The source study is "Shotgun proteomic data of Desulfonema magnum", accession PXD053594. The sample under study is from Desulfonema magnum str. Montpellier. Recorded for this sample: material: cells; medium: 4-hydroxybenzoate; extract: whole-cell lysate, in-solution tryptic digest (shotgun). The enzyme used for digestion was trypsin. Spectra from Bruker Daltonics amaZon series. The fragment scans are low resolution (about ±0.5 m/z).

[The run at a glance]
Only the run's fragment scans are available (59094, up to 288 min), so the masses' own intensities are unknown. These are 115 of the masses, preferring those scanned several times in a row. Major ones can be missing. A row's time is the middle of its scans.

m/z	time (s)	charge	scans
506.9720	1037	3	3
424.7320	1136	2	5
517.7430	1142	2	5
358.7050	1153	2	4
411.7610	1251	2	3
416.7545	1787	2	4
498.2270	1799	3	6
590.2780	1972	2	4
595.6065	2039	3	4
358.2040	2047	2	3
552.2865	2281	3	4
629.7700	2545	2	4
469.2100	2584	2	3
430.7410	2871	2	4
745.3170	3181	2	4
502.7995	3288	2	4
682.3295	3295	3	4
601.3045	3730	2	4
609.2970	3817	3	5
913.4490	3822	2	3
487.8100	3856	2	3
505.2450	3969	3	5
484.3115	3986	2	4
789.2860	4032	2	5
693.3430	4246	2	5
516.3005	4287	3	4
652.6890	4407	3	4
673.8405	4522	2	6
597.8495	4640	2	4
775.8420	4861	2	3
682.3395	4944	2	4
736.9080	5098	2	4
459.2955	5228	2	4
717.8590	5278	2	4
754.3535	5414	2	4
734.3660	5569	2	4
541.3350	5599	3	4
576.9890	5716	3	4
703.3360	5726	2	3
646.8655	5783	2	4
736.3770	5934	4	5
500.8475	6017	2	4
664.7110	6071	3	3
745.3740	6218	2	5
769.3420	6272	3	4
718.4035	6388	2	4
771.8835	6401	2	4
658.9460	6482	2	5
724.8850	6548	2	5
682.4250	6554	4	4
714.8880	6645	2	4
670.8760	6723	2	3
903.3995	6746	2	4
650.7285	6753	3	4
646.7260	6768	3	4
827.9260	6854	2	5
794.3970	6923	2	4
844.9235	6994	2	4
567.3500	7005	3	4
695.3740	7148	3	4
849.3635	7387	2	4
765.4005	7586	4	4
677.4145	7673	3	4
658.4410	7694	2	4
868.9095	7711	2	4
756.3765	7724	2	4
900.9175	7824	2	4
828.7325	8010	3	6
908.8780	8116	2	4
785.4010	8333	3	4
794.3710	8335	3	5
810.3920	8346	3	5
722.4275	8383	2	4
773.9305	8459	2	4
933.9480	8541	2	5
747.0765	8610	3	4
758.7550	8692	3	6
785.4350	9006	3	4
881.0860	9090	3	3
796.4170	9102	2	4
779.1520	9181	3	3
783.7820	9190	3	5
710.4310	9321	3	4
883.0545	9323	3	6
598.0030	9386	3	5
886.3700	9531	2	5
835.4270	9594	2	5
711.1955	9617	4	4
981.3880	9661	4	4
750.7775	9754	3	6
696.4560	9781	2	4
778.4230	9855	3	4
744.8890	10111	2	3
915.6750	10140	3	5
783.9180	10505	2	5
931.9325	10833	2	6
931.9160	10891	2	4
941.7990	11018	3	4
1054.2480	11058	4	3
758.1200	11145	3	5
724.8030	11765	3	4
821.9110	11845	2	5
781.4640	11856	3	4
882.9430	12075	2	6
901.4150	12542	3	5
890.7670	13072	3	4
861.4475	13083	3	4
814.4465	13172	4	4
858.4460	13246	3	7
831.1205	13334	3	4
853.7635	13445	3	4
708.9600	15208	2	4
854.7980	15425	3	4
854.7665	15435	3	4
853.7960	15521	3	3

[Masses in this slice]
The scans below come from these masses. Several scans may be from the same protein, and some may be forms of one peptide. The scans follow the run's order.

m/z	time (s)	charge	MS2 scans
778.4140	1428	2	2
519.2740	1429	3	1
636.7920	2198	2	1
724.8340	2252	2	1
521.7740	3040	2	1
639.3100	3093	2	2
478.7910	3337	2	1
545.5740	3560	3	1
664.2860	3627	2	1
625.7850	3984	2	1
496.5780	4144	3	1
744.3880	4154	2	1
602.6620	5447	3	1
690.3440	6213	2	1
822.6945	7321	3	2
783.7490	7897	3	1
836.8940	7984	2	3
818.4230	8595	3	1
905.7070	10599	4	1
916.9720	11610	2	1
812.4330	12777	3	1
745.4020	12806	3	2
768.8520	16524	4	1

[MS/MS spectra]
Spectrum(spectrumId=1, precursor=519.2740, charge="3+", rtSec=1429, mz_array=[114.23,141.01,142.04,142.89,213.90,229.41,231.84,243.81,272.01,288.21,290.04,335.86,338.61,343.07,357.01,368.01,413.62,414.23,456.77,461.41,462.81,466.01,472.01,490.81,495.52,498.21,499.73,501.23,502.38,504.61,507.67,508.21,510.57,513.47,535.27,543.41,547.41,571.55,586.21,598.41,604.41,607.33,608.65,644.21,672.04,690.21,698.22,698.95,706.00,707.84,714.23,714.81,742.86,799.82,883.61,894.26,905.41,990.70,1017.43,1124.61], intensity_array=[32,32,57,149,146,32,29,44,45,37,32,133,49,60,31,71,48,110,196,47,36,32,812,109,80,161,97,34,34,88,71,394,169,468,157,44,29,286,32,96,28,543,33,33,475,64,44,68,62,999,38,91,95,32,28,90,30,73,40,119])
Matches:
1. AAAEAETVHAHAHLK (99%)
Source protein: Rubrerythrin domain-containing protein (dnm_009940, A0A975GKX8)
Interpreted peaks:
142.89 → b2
213.90 → b3
343.07 → b4
414.23 → b5
456.77 → y8++
472.01 → y13+++
495.52 → y14+++
498.21 → y9-H2O++
513.47 → parent-H2O+++
598.41 → y11-H2O++
607.33 → y11++
644.21 → b7
672.04 → y12++
707.84 → y13++
742.86 → y14++

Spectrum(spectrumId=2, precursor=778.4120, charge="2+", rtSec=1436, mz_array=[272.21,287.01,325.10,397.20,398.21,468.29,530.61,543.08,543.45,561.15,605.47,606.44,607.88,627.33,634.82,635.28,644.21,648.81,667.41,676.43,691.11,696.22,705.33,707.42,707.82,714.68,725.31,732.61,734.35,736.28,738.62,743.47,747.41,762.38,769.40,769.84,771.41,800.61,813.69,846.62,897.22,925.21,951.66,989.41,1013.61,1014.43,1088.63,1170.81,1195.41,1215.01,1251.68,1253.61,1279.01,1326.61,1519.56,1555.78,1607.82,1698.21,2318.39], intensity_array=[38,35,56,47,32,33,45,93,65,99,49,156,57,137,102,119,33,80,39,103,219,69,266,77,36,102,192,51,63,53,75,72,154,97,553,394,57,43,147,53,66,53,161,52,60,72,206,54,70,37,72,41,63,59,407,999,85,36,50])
Matches:
1. AAAEAETVHAHAHLK (99%)
Source protein: Rubrerythrin domain-containing protein (dnm_009940, A0A975GKX8)
Interpreted peaks:
325.10 → b4-H2O
468.29 → y4
543.08 → b6
605.47 → y5
627.33 → b7-NH3
644.21 → b7
676.43 → y6
705.33 → b14++
707.42 → y13++
725.31 → b8-H2O
743.47 → b8
769.40 → parent-H2O++
813.69 → y7
951.66 → b10
1013.61 → y9
1088.63 → b11

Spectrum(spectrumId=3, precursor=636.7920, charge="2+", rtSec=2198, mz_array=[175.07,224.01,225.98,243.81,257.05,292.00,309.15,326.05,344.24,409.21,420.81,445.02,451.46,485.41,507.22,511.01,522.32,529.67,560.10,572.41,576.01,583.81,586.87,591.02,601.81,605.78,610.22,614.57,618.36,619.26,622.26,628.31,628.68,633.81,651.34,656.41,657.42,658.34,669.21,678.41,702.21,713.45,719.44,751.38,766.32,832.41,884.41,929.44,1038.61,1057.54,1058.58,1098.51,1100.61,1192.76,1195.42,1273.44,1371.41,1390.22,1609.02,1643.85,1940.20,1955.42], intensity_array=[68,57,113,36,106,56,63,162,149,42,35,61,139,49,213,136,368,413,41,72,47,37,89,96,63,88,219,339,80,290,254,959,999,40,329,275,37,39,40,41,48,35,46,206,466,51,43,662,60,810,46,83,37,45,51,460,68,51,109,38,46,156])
Matches:
1. TNKYDEAFER (99%)
Source protein: Propionate-CoA ligase (prpE2, A0A975BU89)
Interpreted peaks:
175.07 → y1
326.05 → y5++ or b3-H2O
344.24 → b3
451.46 → y3
485.41 → b8++
507.22 → b4
522.32 → y4
529.67 → y8++
622.26 → b5
628.68 → parent-NH3++
651.34 → y5
751.38 → b6
766.32 → y6
929.44 → y7
1057.54 → y8
1058.58 → y8 isotope
1098.51 → b9

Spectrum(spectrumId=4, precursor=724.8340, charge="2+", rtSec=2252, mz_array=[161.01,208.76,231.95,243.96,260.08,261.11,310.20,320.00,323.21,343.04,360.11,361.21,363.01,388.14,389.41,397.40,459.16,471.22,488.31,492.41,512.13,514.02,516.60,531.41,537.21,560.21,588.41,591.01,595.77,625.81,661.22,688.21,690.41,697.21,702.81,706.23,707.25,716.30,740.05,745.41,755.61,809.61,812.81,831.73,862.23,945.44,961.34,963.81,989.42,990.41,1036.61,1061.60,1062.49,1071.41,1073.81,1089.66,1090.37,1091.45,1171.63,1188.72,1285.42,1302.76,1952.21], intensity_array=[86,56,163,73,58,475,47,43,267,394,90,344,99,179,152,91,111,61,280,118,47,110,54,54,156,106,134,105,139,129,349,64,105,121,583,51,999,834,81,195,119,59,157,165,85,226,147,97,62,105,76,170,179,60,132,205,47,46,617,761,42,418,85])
Matches:
1. C[Carbamidomethyl]VQAC[Carbamidomethyl]NEVQVNK (99%)
Source protein: Formate dehydrogenase domain-containing protein (dnm_034440, A0A975BL60)
Interpreted peaks:
231.95 → a2
243.96 → y2-NH3
260.08 → b2
261.11 → y2
360.11 → y3 or a3
388.14 → b3
459.16 → b4
471.22 → y4-NH3
488.31 → y4
531.41 → y9++
595.77 → y10++
862.23 → b7
961.34 → b8
990.41 → y8
1061.60 → y9
1071.41 → b9-H2O
1089.66 → b9
1171.63 → b10-NH3 or y10-H2O
1188.72 → b10
1285.42 → b11-NH3
1302.76 → b11

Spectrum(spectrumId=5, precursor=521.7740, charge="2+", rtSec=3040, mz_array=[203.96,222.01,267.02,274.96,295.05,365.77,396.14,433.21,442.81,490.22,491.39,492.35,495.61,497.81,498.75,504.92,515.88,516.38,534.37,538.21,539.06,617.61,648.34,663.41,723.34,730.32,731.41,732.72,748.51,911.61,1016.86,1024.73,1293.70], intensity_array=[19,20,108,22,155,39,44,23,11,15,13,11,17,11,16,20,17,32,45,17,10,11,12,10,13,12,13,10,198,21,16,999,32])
Matches:
1. MYTITASAGK (99%)
Source protein: Bacterial repeat domain-containing protein (dnm_093440, A0A975BXQ6)
Interpreted peaks:
267.02 → a2
274.96 → y3
295.05 → b2
365.77 → y8-H2O++
396.14 → b3
433.21 → y5
516.38 → y6-H2O
534.37 → y6
748.51 → y8
911.61 → y9

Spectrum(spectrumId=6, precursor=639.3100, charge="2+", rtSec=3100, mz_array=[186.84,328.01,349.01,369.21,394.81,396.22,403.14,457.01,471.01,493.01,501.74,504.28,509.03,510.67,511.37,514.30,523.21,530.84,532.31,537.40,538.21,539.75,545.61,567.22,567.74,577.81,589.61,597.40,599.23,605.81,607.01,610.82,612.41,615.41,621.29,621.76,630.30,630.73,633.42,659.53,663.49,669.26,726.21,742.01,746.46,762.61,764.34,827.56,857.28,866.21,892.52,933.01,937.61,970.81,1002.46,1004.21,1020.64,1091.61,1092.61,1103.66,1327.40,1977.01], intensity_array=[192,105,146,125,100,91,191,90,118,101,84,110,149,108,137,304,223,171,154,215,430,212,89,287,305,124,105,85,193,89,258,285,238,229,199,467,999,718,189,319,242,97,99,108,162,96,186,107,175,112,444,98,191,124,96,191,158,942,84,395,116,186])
Matches:
1. SVAQQTMEEVR (99%)
Source protein: Tryptophan--tRNA ligase (trpS, A0A975BRV1)
Interpreted peaks:
369.21 → b4-NH3
403.14 → y3
514.30 → b5
532.31 → y4
537.40 → y9-H2O++
597.40 → b6-H2O
615.41 → b6
630.30 → parent-H2O++
663.49 → y5
746.46 → b7
764.34 → y6
892.52 → y7
1002.46 → y8-H2O
1020.64 → y8
1091.61 → y9
1092.61 → y9 isotope
1103.66 → b10

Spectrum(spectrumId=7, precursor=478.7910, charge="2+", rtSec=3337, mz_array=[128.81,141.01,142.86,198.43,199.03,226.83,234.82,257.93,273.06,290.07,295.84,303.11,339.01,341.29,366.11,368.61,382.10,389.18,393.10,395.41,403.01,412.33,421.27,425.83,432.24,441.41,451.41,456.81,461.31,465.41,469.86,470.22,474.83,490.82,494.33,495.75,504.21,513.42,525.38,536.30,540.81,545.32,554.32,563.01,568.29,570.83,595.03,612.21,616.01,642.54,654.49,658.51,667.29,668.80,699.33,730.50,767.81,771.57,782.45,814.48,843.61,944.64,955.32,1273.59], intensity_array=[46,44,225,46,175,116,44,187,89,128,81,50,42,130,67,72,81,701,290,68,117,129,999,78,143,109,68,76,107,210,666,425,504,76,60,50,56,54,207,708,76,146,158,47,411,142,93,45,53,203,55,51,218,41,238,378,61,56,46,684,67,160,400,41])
Matches:
1. ILNALEQR (90%)
Source protein: methylmalonyl-CoA mutase (sbm, A0A975BQT2)
Interpreted peaks:
273.06 → y4++
303.11 → y2
341.29 → b3
395.41 → b4-NH3
412.33 → b4
432.24 → y3
469.86 → parent-H2O++
525.38 → b5
545.32 → y4
654.49 → b6
730.50 → y6
782.45 → b7
843.61 → y7

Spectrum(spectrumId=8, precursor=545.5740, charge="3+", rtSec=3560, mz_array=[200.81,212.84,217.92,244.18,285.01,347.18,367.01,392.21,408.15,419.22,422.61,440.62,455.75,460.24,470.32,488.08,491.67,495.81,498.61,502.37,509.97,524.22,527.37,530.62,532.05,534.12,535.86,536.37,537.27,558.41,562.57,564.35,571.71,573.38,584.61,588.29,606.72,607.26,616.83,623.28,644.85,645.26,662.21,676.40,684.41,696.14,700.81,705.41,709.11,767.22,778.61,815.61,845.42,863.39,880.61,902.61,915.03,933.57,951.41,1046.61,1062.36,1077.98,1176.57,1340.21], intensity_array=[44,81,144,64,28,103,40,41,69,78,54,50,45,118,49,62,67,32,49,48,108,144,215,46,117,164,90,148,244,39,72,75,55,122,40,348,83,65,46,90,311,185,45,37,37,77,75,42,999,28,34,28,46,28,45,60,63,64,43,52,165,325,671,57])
Matches:
1. GC[Carbamidomethyl]EIIC[Carbamidomethyl]SAYHAEPK (99%)
Source protein: 4Fe-4S ferredoxin (bamC, A0A975BSD0)
Interpreted peaks:
217.92 → b2
244.18 → y2
347.18 → b3
460.24 → b4
532.05 → y9++
564.35 → y5-NH3
573.38 → b5
588.29 → y10++
644.85 → y11++
709.11 → y12++
815.61 → y7
902.61 → y8
1062.36 → y9

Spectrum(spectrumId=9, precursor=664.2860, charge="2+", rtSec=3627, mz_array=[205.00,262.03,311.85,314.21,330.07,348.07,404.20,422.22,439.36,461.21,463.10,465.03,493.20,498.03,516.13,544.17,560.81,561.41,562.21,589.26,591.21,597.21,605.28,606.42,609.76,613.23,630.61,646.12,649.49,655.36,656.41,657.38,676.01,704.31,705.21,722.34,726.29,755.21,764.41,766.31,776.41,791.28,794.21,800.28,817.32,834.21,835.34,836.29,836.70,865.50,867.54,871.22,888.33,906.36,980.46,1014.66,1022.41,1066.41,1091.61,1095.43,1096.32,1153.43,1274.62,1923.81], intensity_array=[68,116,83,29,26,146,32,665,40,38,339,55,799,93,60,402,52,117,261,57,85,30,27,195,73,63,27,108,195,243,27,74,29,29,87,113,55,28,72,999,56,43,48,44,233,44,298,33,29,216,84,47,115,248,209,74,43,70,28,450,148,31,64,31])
Matches:
1. TMDDVC[Carbamidomethyl]IAC[Carbamidomethyl]SR (99%)
Source protein: CGGC domain-containing protein (dnm_011430, A0A975GLT2)
Interpreted peaks:
205.00 → a2
262.03 → y2
330.07 → b3-H2O
348.07 → b3
404.20 → y3-H2O
422.22 → y3
463.10 → b4
493.20 → y4
544.17 → b5-H2O
562.21 → b5
589.26 → y5-NH3
606.42 → y5
655.36 → parent-H2O++
704.31 → b6-H2O
705.21 → b6-NH3
722.34 → b6
766.31 → y6
817.32 → b7-H2O
835.34 → b7
836.29 → b7 isotope
865.50 → y7
888.33 → b8-H2O
906.36 → b8
980.46 → y8
1066.41 → b9
1095.43 → y9
1096.32 → y9 isotope
1153.43 → b10

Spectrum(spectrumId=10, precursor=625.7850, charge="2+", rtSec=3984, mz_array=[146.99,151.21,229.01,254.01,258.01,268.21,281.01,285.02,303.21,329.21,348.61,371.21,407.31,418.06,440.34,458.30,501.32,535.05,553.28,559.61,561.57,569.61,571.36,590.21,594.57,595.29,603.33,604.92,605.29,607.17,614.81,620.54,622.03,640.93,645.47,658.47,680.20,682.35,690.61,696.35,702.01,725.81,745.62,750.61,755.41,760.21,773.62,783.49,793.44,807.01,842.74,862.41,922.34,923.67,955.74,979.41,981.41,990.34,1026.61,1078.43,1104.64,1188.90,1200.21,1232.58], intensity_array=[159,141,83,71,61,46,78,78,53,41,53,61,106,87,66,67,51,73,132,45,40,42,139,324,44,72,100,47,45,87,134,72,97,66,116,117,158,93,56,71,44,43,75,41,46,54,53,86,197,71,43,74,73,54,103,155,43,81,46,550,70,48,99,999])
Matches:
1. ATVGEISDAMEK (99%)
Source protein: methylmalonyl-CoA mutase (sbm, A0A975BQT2)
Interpreted peaks:
146.99 → y1
329.21 → b4
407.31 → y3
440.34 → b5-H2O
458.30 → b5
553.28 → b6-H2O
571.36 → b6
590.21 → y11++
658.47 → b7
680.20 → y6
755.41 → b8-H2O
793.44 → y7
922.34 → y8
979.41 → y9
1078.43 → y10
1104.64 → b11

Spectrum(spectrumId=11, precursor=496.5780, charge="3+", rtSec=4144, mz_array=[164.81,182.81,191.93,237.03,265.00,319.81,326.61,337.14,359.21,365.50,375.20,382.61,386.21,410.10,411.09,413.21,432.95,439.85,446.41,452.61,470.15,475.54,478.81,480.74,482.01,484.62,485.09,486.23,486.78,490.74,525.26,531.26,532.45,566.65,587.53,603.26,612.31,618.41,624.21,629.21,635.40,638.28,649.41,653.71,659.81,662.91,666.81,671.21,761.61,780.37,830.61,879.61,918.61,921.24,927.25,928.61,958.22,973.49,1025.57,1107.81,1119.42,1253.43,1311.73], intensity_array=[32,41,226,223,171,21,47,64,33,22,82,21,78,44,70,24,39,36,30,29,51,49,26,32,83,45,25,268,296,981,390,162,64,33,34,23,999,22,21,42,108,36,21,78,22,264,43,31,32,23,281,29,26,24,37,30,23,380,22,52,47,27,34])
Matches:
1. YTYTELRDEVAK (99%)
Source protein: Propionate-CoA ligase (prpE2, A0A975BU89)
Interpreted peaks:
237.03 → a2
265.00 → b2
359.21 → y6++
386.21 → b6++
410.10 → b3-H2O
446.41 → y4
490.74 → parent-H2O+++
531.26 → y9++
612.31 → y10++
830.61 → y7

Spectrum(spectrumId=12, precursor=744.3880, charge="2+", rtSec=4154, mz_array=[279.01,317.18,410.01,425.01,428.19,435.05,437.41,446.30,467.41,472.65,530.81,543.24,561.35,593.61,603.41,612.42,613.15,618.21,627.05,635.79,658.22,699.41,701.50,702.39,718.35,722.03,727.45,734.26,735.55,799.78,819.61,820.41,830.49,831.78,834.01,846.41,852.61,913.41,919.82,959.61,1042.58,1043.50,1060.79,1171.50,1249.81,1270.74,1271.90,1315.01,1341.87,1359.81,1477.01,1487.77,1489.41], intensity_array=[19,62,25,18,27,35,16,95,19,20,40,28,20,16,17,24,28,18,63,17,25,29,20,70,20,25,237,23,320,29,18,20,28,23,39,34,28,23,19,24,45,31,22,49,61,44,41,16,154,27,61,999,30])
The same neutral mass as scan 11, at another charge and at about the same time. Shared peaks include that scan's y4, y7, y9++ and y10++.
Matches:
1. YTYTELRDEVAK (99%)
Source protein: Propionate-CoA ligase (prpE2, A0A975BU89)
Interpreted peaks:
317.18 → y3
410.01 → b3-H2O
446.30 → y4
530.81 → y9++
543.24 → y5-H2O
561.35 → y5
612.42 → y10++
658.22 → b5
699.41 → y6-H2O
735.55 → parent-H2O++
830.49 → y7
959.61 → y8
1060.79 → y9
1171.50 → b9
1270.74 → b10
1271.90 → b10 isotope
1341.87 → b11

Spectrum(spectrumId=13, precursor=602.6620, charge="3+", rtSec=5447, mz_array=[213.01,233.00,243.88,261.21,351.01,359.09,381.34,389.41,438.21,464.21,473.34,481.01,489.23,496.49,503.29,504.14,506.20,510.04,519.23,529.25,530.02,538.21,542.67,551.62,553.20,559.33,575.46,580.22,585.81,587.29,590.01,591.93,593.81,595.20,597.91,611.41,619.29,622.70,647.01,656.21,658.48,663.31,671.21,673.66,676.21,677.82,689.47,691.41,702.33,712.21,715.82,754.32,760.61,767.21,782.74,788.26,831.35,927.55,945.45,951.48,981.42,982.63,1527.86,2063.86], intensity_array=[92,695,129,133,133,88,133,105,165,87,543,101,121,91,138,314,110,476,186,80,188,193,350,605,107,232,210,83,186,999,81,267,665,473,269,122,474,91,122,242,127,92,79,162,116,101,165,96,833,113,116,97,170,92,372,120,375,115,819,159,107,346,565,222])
Matches: no peptide assigned

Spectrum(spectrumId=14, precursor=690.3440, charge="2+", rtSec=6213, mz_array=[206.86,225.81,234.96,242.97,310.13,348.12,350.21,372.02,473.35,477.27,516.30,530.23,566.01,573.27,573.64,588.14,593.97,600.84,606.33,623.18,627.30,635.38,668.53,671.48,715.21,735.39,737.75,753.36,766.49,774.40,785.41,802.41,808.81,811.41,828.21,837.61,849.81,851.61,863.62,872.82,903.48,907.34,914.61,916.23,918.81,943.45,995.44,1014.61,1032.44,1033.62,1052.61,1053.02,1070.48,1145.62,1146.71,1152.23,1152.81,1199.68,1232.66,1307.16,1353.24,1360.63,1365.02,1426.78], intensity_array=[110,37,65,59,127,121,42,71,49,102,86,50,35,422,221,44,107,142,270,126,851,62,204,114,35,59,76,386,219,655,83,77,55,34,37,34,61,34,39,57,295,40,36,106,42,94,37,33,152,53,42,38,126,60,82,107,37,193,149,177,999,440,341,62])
Matches:
1. AYLEEFPGYYK (99%)
Source protein: Propionate-CoA ligase (prpE2, A0A975BU89)
Interpreted peaks:
234.96 → b2
310.13 → y2
348.12 → b3
473.35 → y3
477.27 → b4
530.23 → y4
573.27 → y9++
606.33 → b5
627.30 → y5
735.39 → b6-H2O
753.36 → b6
774.40 → y6
903.48 → y7
907.34 → b8
1032.44 → y8
1033.62 → y8 isotope
1052.61 → b9-H2O
1070.48 → b9
1145.62 → y9

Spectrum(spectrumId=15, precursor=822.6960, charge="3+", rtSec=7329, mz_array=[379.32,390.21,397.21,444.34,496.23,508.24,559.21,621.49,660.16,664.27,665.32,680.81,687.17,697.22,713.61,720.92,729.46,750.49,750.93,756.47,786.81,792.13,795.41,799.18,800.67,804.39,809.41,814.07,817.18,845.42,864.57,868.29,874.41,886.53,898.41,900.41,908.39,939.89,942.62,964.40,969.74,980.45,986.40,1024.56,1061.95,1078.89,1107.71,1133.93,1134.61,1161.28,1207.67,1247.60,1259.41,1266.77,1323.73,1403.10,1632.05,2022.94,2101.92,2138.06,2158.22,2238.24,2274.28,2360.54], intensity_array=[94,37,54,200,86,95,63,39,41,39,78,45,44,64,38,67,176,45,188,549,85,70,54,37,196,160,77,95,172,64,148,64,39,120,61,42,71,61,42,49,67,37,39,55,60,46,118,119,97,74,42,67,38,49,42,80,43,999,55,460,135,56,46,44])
Matches:
1. SIKDPQAFWGEVAEDC[Carbamidomethyl]HWYK (90%)
Source protein: Propionate-CoA ligase (prpE2, A0A975BU89)
Interpreted peaks:
397.21 → y5++
444.34 → b4
496.23 → y3
621.49 → b11-H2O++
697.22 → y11++
756.47 → y18+++
817.18 → parent-H2O+++
908.39 → y6
1078.89 → b18++
1133.93 → y18++
1207.67 → y9
2022.94 → y16
2138.06 → y17

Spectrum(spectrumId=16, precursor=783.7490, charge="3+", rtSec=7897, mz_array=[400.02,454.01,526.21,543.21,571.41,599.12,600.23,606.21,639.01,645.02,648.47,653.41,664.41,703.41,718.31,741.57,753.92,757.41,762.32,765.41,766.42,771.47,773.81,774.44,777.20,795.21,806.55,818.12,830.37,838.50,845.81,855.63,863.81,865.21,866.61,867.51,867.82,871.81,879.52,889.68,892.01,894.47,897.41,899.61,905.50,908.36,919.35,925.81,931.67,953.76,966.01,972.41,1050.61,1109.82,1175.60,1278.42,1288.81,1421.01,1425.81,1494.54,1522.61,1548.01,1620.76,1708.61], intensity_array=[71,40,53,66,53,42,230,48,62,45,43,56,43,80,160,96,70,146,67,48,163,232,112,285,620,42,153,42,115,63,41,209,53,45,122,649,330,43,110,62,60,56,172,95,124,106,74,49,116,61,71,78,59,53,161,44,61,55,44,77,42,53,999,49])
Matches: not identified

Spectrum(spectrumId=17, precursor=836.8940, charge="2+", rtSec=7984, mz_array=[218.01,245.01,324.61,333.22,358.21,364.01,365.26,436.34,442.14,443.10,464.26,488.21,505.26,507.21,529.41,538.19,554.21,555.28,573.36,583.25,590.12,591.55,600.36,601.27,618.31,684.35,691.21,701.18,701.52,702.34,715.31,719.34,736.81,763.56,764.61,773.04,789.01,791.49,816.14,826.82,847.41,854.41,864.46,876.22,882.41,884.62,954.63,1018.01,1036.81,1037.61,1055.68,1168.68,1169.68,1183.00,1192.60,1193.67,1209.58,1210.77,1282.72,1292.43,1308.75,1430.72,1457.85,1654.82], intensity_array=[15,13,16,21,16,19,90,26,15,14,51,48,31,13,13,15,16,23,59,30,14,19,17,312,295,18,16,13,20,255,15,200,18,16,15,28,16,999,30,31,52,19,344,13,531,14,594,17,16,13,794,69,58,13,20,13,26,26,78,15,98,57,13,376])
Matches:
1. GADFNITYPTEVFAK (99%)
Source protein: Bacterial repeat domain-containing protein (dnm_093440, A0A975BXQ6)
Interpreted peaks:
365.26 → y3
464.26 → y4
488.21 → b5-NH3
505.26 → b5
601.27 → b6-NH3
618.31 → b6
702.34 → b7-NH3
719.34 → b7
773.04 → y13++
791.49 → y7
864.46 → b8-H2O
882.41 → b8
954.63 → y8
1055.68 → y9
1168.68 → y10
1169.68 → y10 isotope
1209.58 → b11
1282.72 → y11
1308.75 → b12

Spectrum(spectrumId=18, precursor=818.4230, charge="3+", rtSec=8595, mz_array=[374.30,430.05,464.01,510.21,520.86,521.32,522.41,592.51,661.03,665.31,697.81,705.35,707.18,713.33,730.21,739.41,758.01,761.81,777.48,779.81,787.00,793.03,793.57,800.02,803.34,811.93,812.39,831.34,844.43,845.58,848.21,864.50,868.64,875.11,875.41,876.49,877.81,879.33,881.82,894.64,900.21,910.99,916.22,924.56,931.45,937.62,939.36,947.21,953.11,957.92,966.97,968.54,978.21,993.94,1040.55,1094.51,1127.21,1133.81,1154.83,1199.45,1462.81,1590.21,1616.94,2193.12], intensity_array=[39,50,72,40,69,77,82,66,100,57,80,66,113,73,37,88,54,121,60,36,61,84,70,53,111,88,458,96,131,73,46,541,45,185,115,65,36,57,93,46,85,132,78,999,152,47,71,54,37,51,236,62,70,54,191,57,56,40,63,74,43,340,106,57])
Matches:
1. SNEHLLVAPPDTC[Carbamidomethyl]SQVLAFLNK (90%)
Source protein: Inositol monophosphatase family (dnm_052160, A0A975BP76)
Interpreted peaks:
374.30 → y3
521.32 → y4
592.51 → y5
705.35 → y6
761.81 → b14++
793.57 → b7
812.39 → parent-H2O+++
831.34 → y15++
864.50 → b8
875.11 → b16++
931.45 → b17++
957.92 → b18-H2O++
966.97 → b18++
993.94 → y18++
1040.55 → b19++ or b10-H2O
1590.21 → y14
2193.12 → b20

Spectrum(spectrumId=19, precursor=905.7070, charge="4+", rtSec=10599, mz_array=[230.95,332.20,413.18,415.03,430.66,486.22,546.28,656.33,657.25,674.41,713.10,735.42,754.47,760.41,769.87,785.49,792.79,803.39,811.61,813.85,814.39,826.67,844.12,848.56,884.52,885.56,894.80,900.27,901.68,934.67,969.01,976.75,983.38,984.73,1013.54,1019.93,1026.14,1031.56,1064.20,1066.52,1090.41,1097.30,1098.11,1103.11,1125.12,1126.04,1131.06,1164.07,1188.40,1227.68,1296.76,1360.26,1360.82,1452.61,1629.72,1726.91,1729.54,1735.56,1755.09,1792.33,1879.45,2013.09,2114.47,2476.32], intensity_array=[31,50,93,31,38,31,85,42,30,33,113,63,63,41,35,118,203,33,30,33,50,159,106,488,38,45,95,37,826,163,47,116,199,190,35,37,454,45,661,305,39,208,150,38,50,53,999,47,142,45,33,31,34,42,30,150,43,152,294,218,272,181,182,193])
Matches:
1. MVTVDGAEVELTDGAYTIESIDAAHTIVASFEHK (99%)
Source protein: Bacterial repeat domain-containing protein (dnm_093440, A0A975BXQ6)
Interpreted peaks:
230.95 → b2
332.20 → b3
413.18 → y3
546.28 → b5
656.33 → b7-H2O
674.41 → b7
735.42 → y20+++
769.87 → y14++
785.49 → b8-H2O
792.79 → y22+++
803.39 → b8
884.52 → b9-H2O
934.67 → y17++
984.73 → y18++
1064.20 → y30+++
1066.52 → y19++
1097.30 → y31+++
1131.06 → y21++
1188.40 → y22++
1227.68 → b12-H2O
1360.82 → b13
1755.09 → y16
2476.32 → y23

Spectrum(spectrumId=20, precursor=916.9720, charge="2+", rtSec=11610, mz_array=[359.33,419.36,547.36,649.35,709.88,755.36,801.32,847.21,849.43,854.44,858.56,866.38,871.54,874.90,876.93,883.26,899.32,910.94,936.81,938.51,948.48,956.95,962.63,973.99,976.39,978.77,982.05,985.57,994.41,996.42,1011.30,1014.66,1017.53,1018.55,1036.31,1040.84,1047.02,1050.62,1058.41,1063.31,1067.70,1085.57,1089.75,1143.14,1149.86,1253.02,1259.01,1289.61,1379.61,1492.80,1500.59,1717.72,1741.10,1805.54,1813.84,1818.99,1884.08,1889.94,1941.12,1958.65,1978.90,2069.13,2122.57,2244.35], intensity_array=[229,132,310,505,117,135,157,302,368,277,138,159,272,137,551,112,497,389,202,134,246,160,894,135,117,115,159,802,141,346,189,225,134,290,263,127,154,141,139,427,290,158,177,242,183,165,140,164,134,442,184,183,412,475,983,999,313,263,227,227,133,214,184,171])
Matches:
1. QGVTASDLVLTVTEMLR (85%)
2. anything else (15%)
Source protein: Aconitate hydratase (acnA, A0A975BWI6)
Interpreted peaks:
419.36 → y3
649.35 → y5
755.36 → b8-NH3
849.43 → y7
854.44 → b9-NH3
871.54 → b9
962.63 → y8
1067.70 → b11-H2O
1085.57 → b11
1289.61 → y11

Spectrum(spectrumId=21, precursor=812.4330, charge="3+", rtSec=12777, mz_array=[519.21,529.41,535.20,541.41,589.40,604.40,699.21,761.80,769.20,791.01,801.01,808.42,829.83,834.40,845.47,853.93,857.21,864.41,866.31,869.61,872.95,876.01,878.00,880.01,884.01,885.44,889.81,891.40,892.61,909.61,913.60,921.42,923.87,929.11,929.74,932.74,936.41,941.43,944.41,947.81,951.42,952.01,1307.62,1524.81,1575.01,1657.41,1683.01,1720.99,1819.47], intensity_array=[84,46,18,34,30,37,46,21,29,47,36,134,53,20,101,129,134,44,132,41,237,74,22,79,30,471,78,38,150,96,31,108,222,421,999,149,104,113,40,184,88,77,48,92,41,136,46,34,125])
Matches: unknown

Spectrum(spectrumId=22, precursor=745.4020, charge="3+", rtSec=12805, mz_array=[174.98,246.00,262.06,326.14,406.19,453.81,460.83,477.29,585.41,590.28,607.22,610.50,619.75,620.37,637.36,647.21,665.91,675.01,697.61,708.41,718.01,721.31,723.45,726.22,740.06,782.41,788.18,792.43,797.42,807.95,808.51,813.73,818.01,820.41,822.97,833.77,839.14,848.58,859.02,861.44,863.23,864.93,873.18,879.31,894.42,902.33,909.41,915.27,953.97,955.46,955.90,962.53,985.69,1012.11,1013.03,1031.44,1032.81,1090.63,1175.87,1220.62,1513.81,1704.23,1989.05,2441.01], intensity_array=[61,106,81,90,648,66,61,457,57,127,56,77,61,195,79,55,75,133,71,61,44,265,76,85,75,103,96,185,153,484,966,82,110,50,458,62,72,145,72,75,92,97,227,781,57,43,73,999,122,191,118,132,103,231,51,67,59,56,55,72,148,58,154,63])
Matches:
1. VIIYMPMIPEAAIAMLAC[Carbamidomethyl]AR (99%)
Source protein: Propionate-CoA ligase (prpE2, A0A975BU89)
Interpreted peaks:
174.98 → y1
246.00 → y2
326.14 → b3
406.19 → y3
477.29 → y4
585.41 → b10-H2O++
590.28 → y5
620.37 → b5
637.36 → y12++
721.31 → y6
792.43 → y7
807.95 → y15++
820.41 → a7
822.97 → b15++
848.58 → b7
864.93 → y16-NH3++ or y16-H2O++
873.18 → y16++
879.31 → b16++
915.27 → b17++
955.46 → y17++
1513.81 → b14
1989.05 → b18

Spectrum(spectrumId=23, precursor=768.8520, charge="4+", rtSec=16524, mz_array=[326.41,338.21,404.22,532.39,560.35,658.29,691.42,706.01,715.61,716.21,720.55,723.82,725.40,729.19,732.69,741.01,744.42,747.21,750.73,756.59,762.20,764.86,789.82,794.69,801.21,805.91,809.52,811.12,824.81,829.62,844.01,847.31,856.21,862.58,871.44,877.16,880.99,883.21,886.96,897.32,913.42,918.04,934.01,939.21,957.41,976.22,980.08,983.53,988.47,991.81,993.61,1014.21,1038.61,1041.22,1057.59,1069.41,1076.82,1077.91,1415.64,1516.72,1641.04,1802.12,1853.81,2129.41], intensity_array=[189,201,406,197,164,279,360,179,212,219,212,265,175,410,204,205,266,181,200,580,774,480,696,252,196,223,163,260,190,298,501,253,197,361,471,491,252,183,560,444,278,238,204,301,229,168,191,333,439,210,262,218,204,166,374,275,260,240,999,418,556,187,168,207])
Matches:
1. DFRINDTETISAEM[Oxidation]LDEWLDSLQADK as its M+1 isotope (25%)
2. DFRIN[Deamidated]DTETISAEM[Oxidation]LDEWLDSLQADK (20%)
3. anything else (55%)
Source protein: NHL repeat-containing protein, DUF4114 (dnm_069350, A0A975BT20), if the peptide is right
Interpreted peaks (top candidate):
532.39 → b4
744.42 → b6-NH3
747.21 → b13++
862.58 → b7
877.16 → b15++
934.01 → y16++
1041.22 → y18++
1415.64 → y12-NH3

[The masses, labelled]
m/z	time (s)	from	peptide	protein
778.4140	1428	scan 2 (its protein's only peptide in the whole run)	AAAEAETVHAHAHLK	Rubrerythrin domain-containing protein (A0A975GKX8) (rests on one peptide)
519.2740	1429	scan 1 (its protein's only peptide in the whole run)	AAAEAETVHAHAHLK	Rubrerythrin domain-containing protein (A0A975GKX8) (rests on one peptide)
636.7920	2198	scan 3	TNKYDEAFER	prpE2
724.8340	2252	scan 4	C[Carbamidomethyl]VQAC[Carbamidomethyl]NEVQVNK	Formate dehydrogenase domain-containing protein (A0A975BL60)
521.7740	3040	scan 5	MYTITASAGK	Bacterial repeat domain-containing protein (A0A975BXQ6)
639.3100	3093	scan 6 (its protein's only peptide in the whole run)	SVAQQTMEEVR	trpS (rests on one peptide)
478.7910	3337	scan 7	ILNALEQR	sbm
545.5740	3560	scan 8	GC[Carbamidomethyl]EIIC[Carbamidomethyl]SAYHAEPK	bamC
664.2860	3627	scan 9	TMDDVC[Carbamidomethyl]IAC[Carbamidomethyl]SR	CGGC domain-containing protein (A0A975GLT2)
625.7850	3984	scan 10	ATVGEISDAMEK	sbm
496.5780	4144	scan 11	YTYTELRDEVAK	prpE2
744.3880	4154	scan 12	YTYTELRDEVAK	prpE2
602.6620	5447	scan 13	unassigned	-
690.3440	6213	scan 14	AYLEEFPGYYK	prpE2
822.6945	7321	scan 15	SIKDPQAFWGEVAEDC[Carbamidomethyl]HWYK	prpE2
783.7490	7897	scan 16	unassigned	-
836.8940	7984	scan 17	GADFNITYPTEVFAK	Bacterial repeat domain-containing protein (A0A975BXQ6)
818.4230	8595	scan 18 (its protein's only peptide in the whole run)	SNEHLLVAPPDTC[Carbamidomethyl]SQVLAFLNK	Inositol monophosphatase family (A0A975BP76) (rests on one peptide)
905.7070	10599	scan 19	MVTVDGAEVELTDGAYTIESIDAAHTIVASFEHK	Bacterial repeat domain-containing protein (A0A975BXQ6)
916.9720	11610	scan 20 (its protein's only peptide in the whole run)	QGVTASDLVLTVTEMLR	acnA (rests on one peptide)
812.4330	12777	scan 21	unassigned	-
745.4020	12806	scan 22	VIIYMPMIPEAAIAMLAC[Carbamidomethyl]AR	prpE2
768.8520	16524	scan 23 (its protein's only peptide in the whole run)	DFRINDTETISAEM[Oxidation]LDEWLDSLQADK as its M+1 isotope (only a guess)	NHL repeat-containing protein, DUF4114 (A0A975BT20), if the peptide is right (rests on one peptide)

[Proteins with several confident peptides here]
- Scans 3, 11, 12, 14, 15 and 22: 5 peptides of Propionate-CoA ligase (prpE2, A0A975BU89). These scans cover residues 2-31, 87-98, 114-133 and 467-477 of its 635 residues.
- Scans 5, 17 and 19: 3 peptides of Bacterial repeat domain-containing protein (dnm_093440, A0A975BXQ6). These scans cover residues 66-80, 512-521 and 553-586 of its 700 residues.
- Scans 7 and 10: 2 peptides of methylmalonyl-CoA mutase (sbm, A0A975BQT2). These scans cover residues 527-538 and 702-709 of its 710 residues.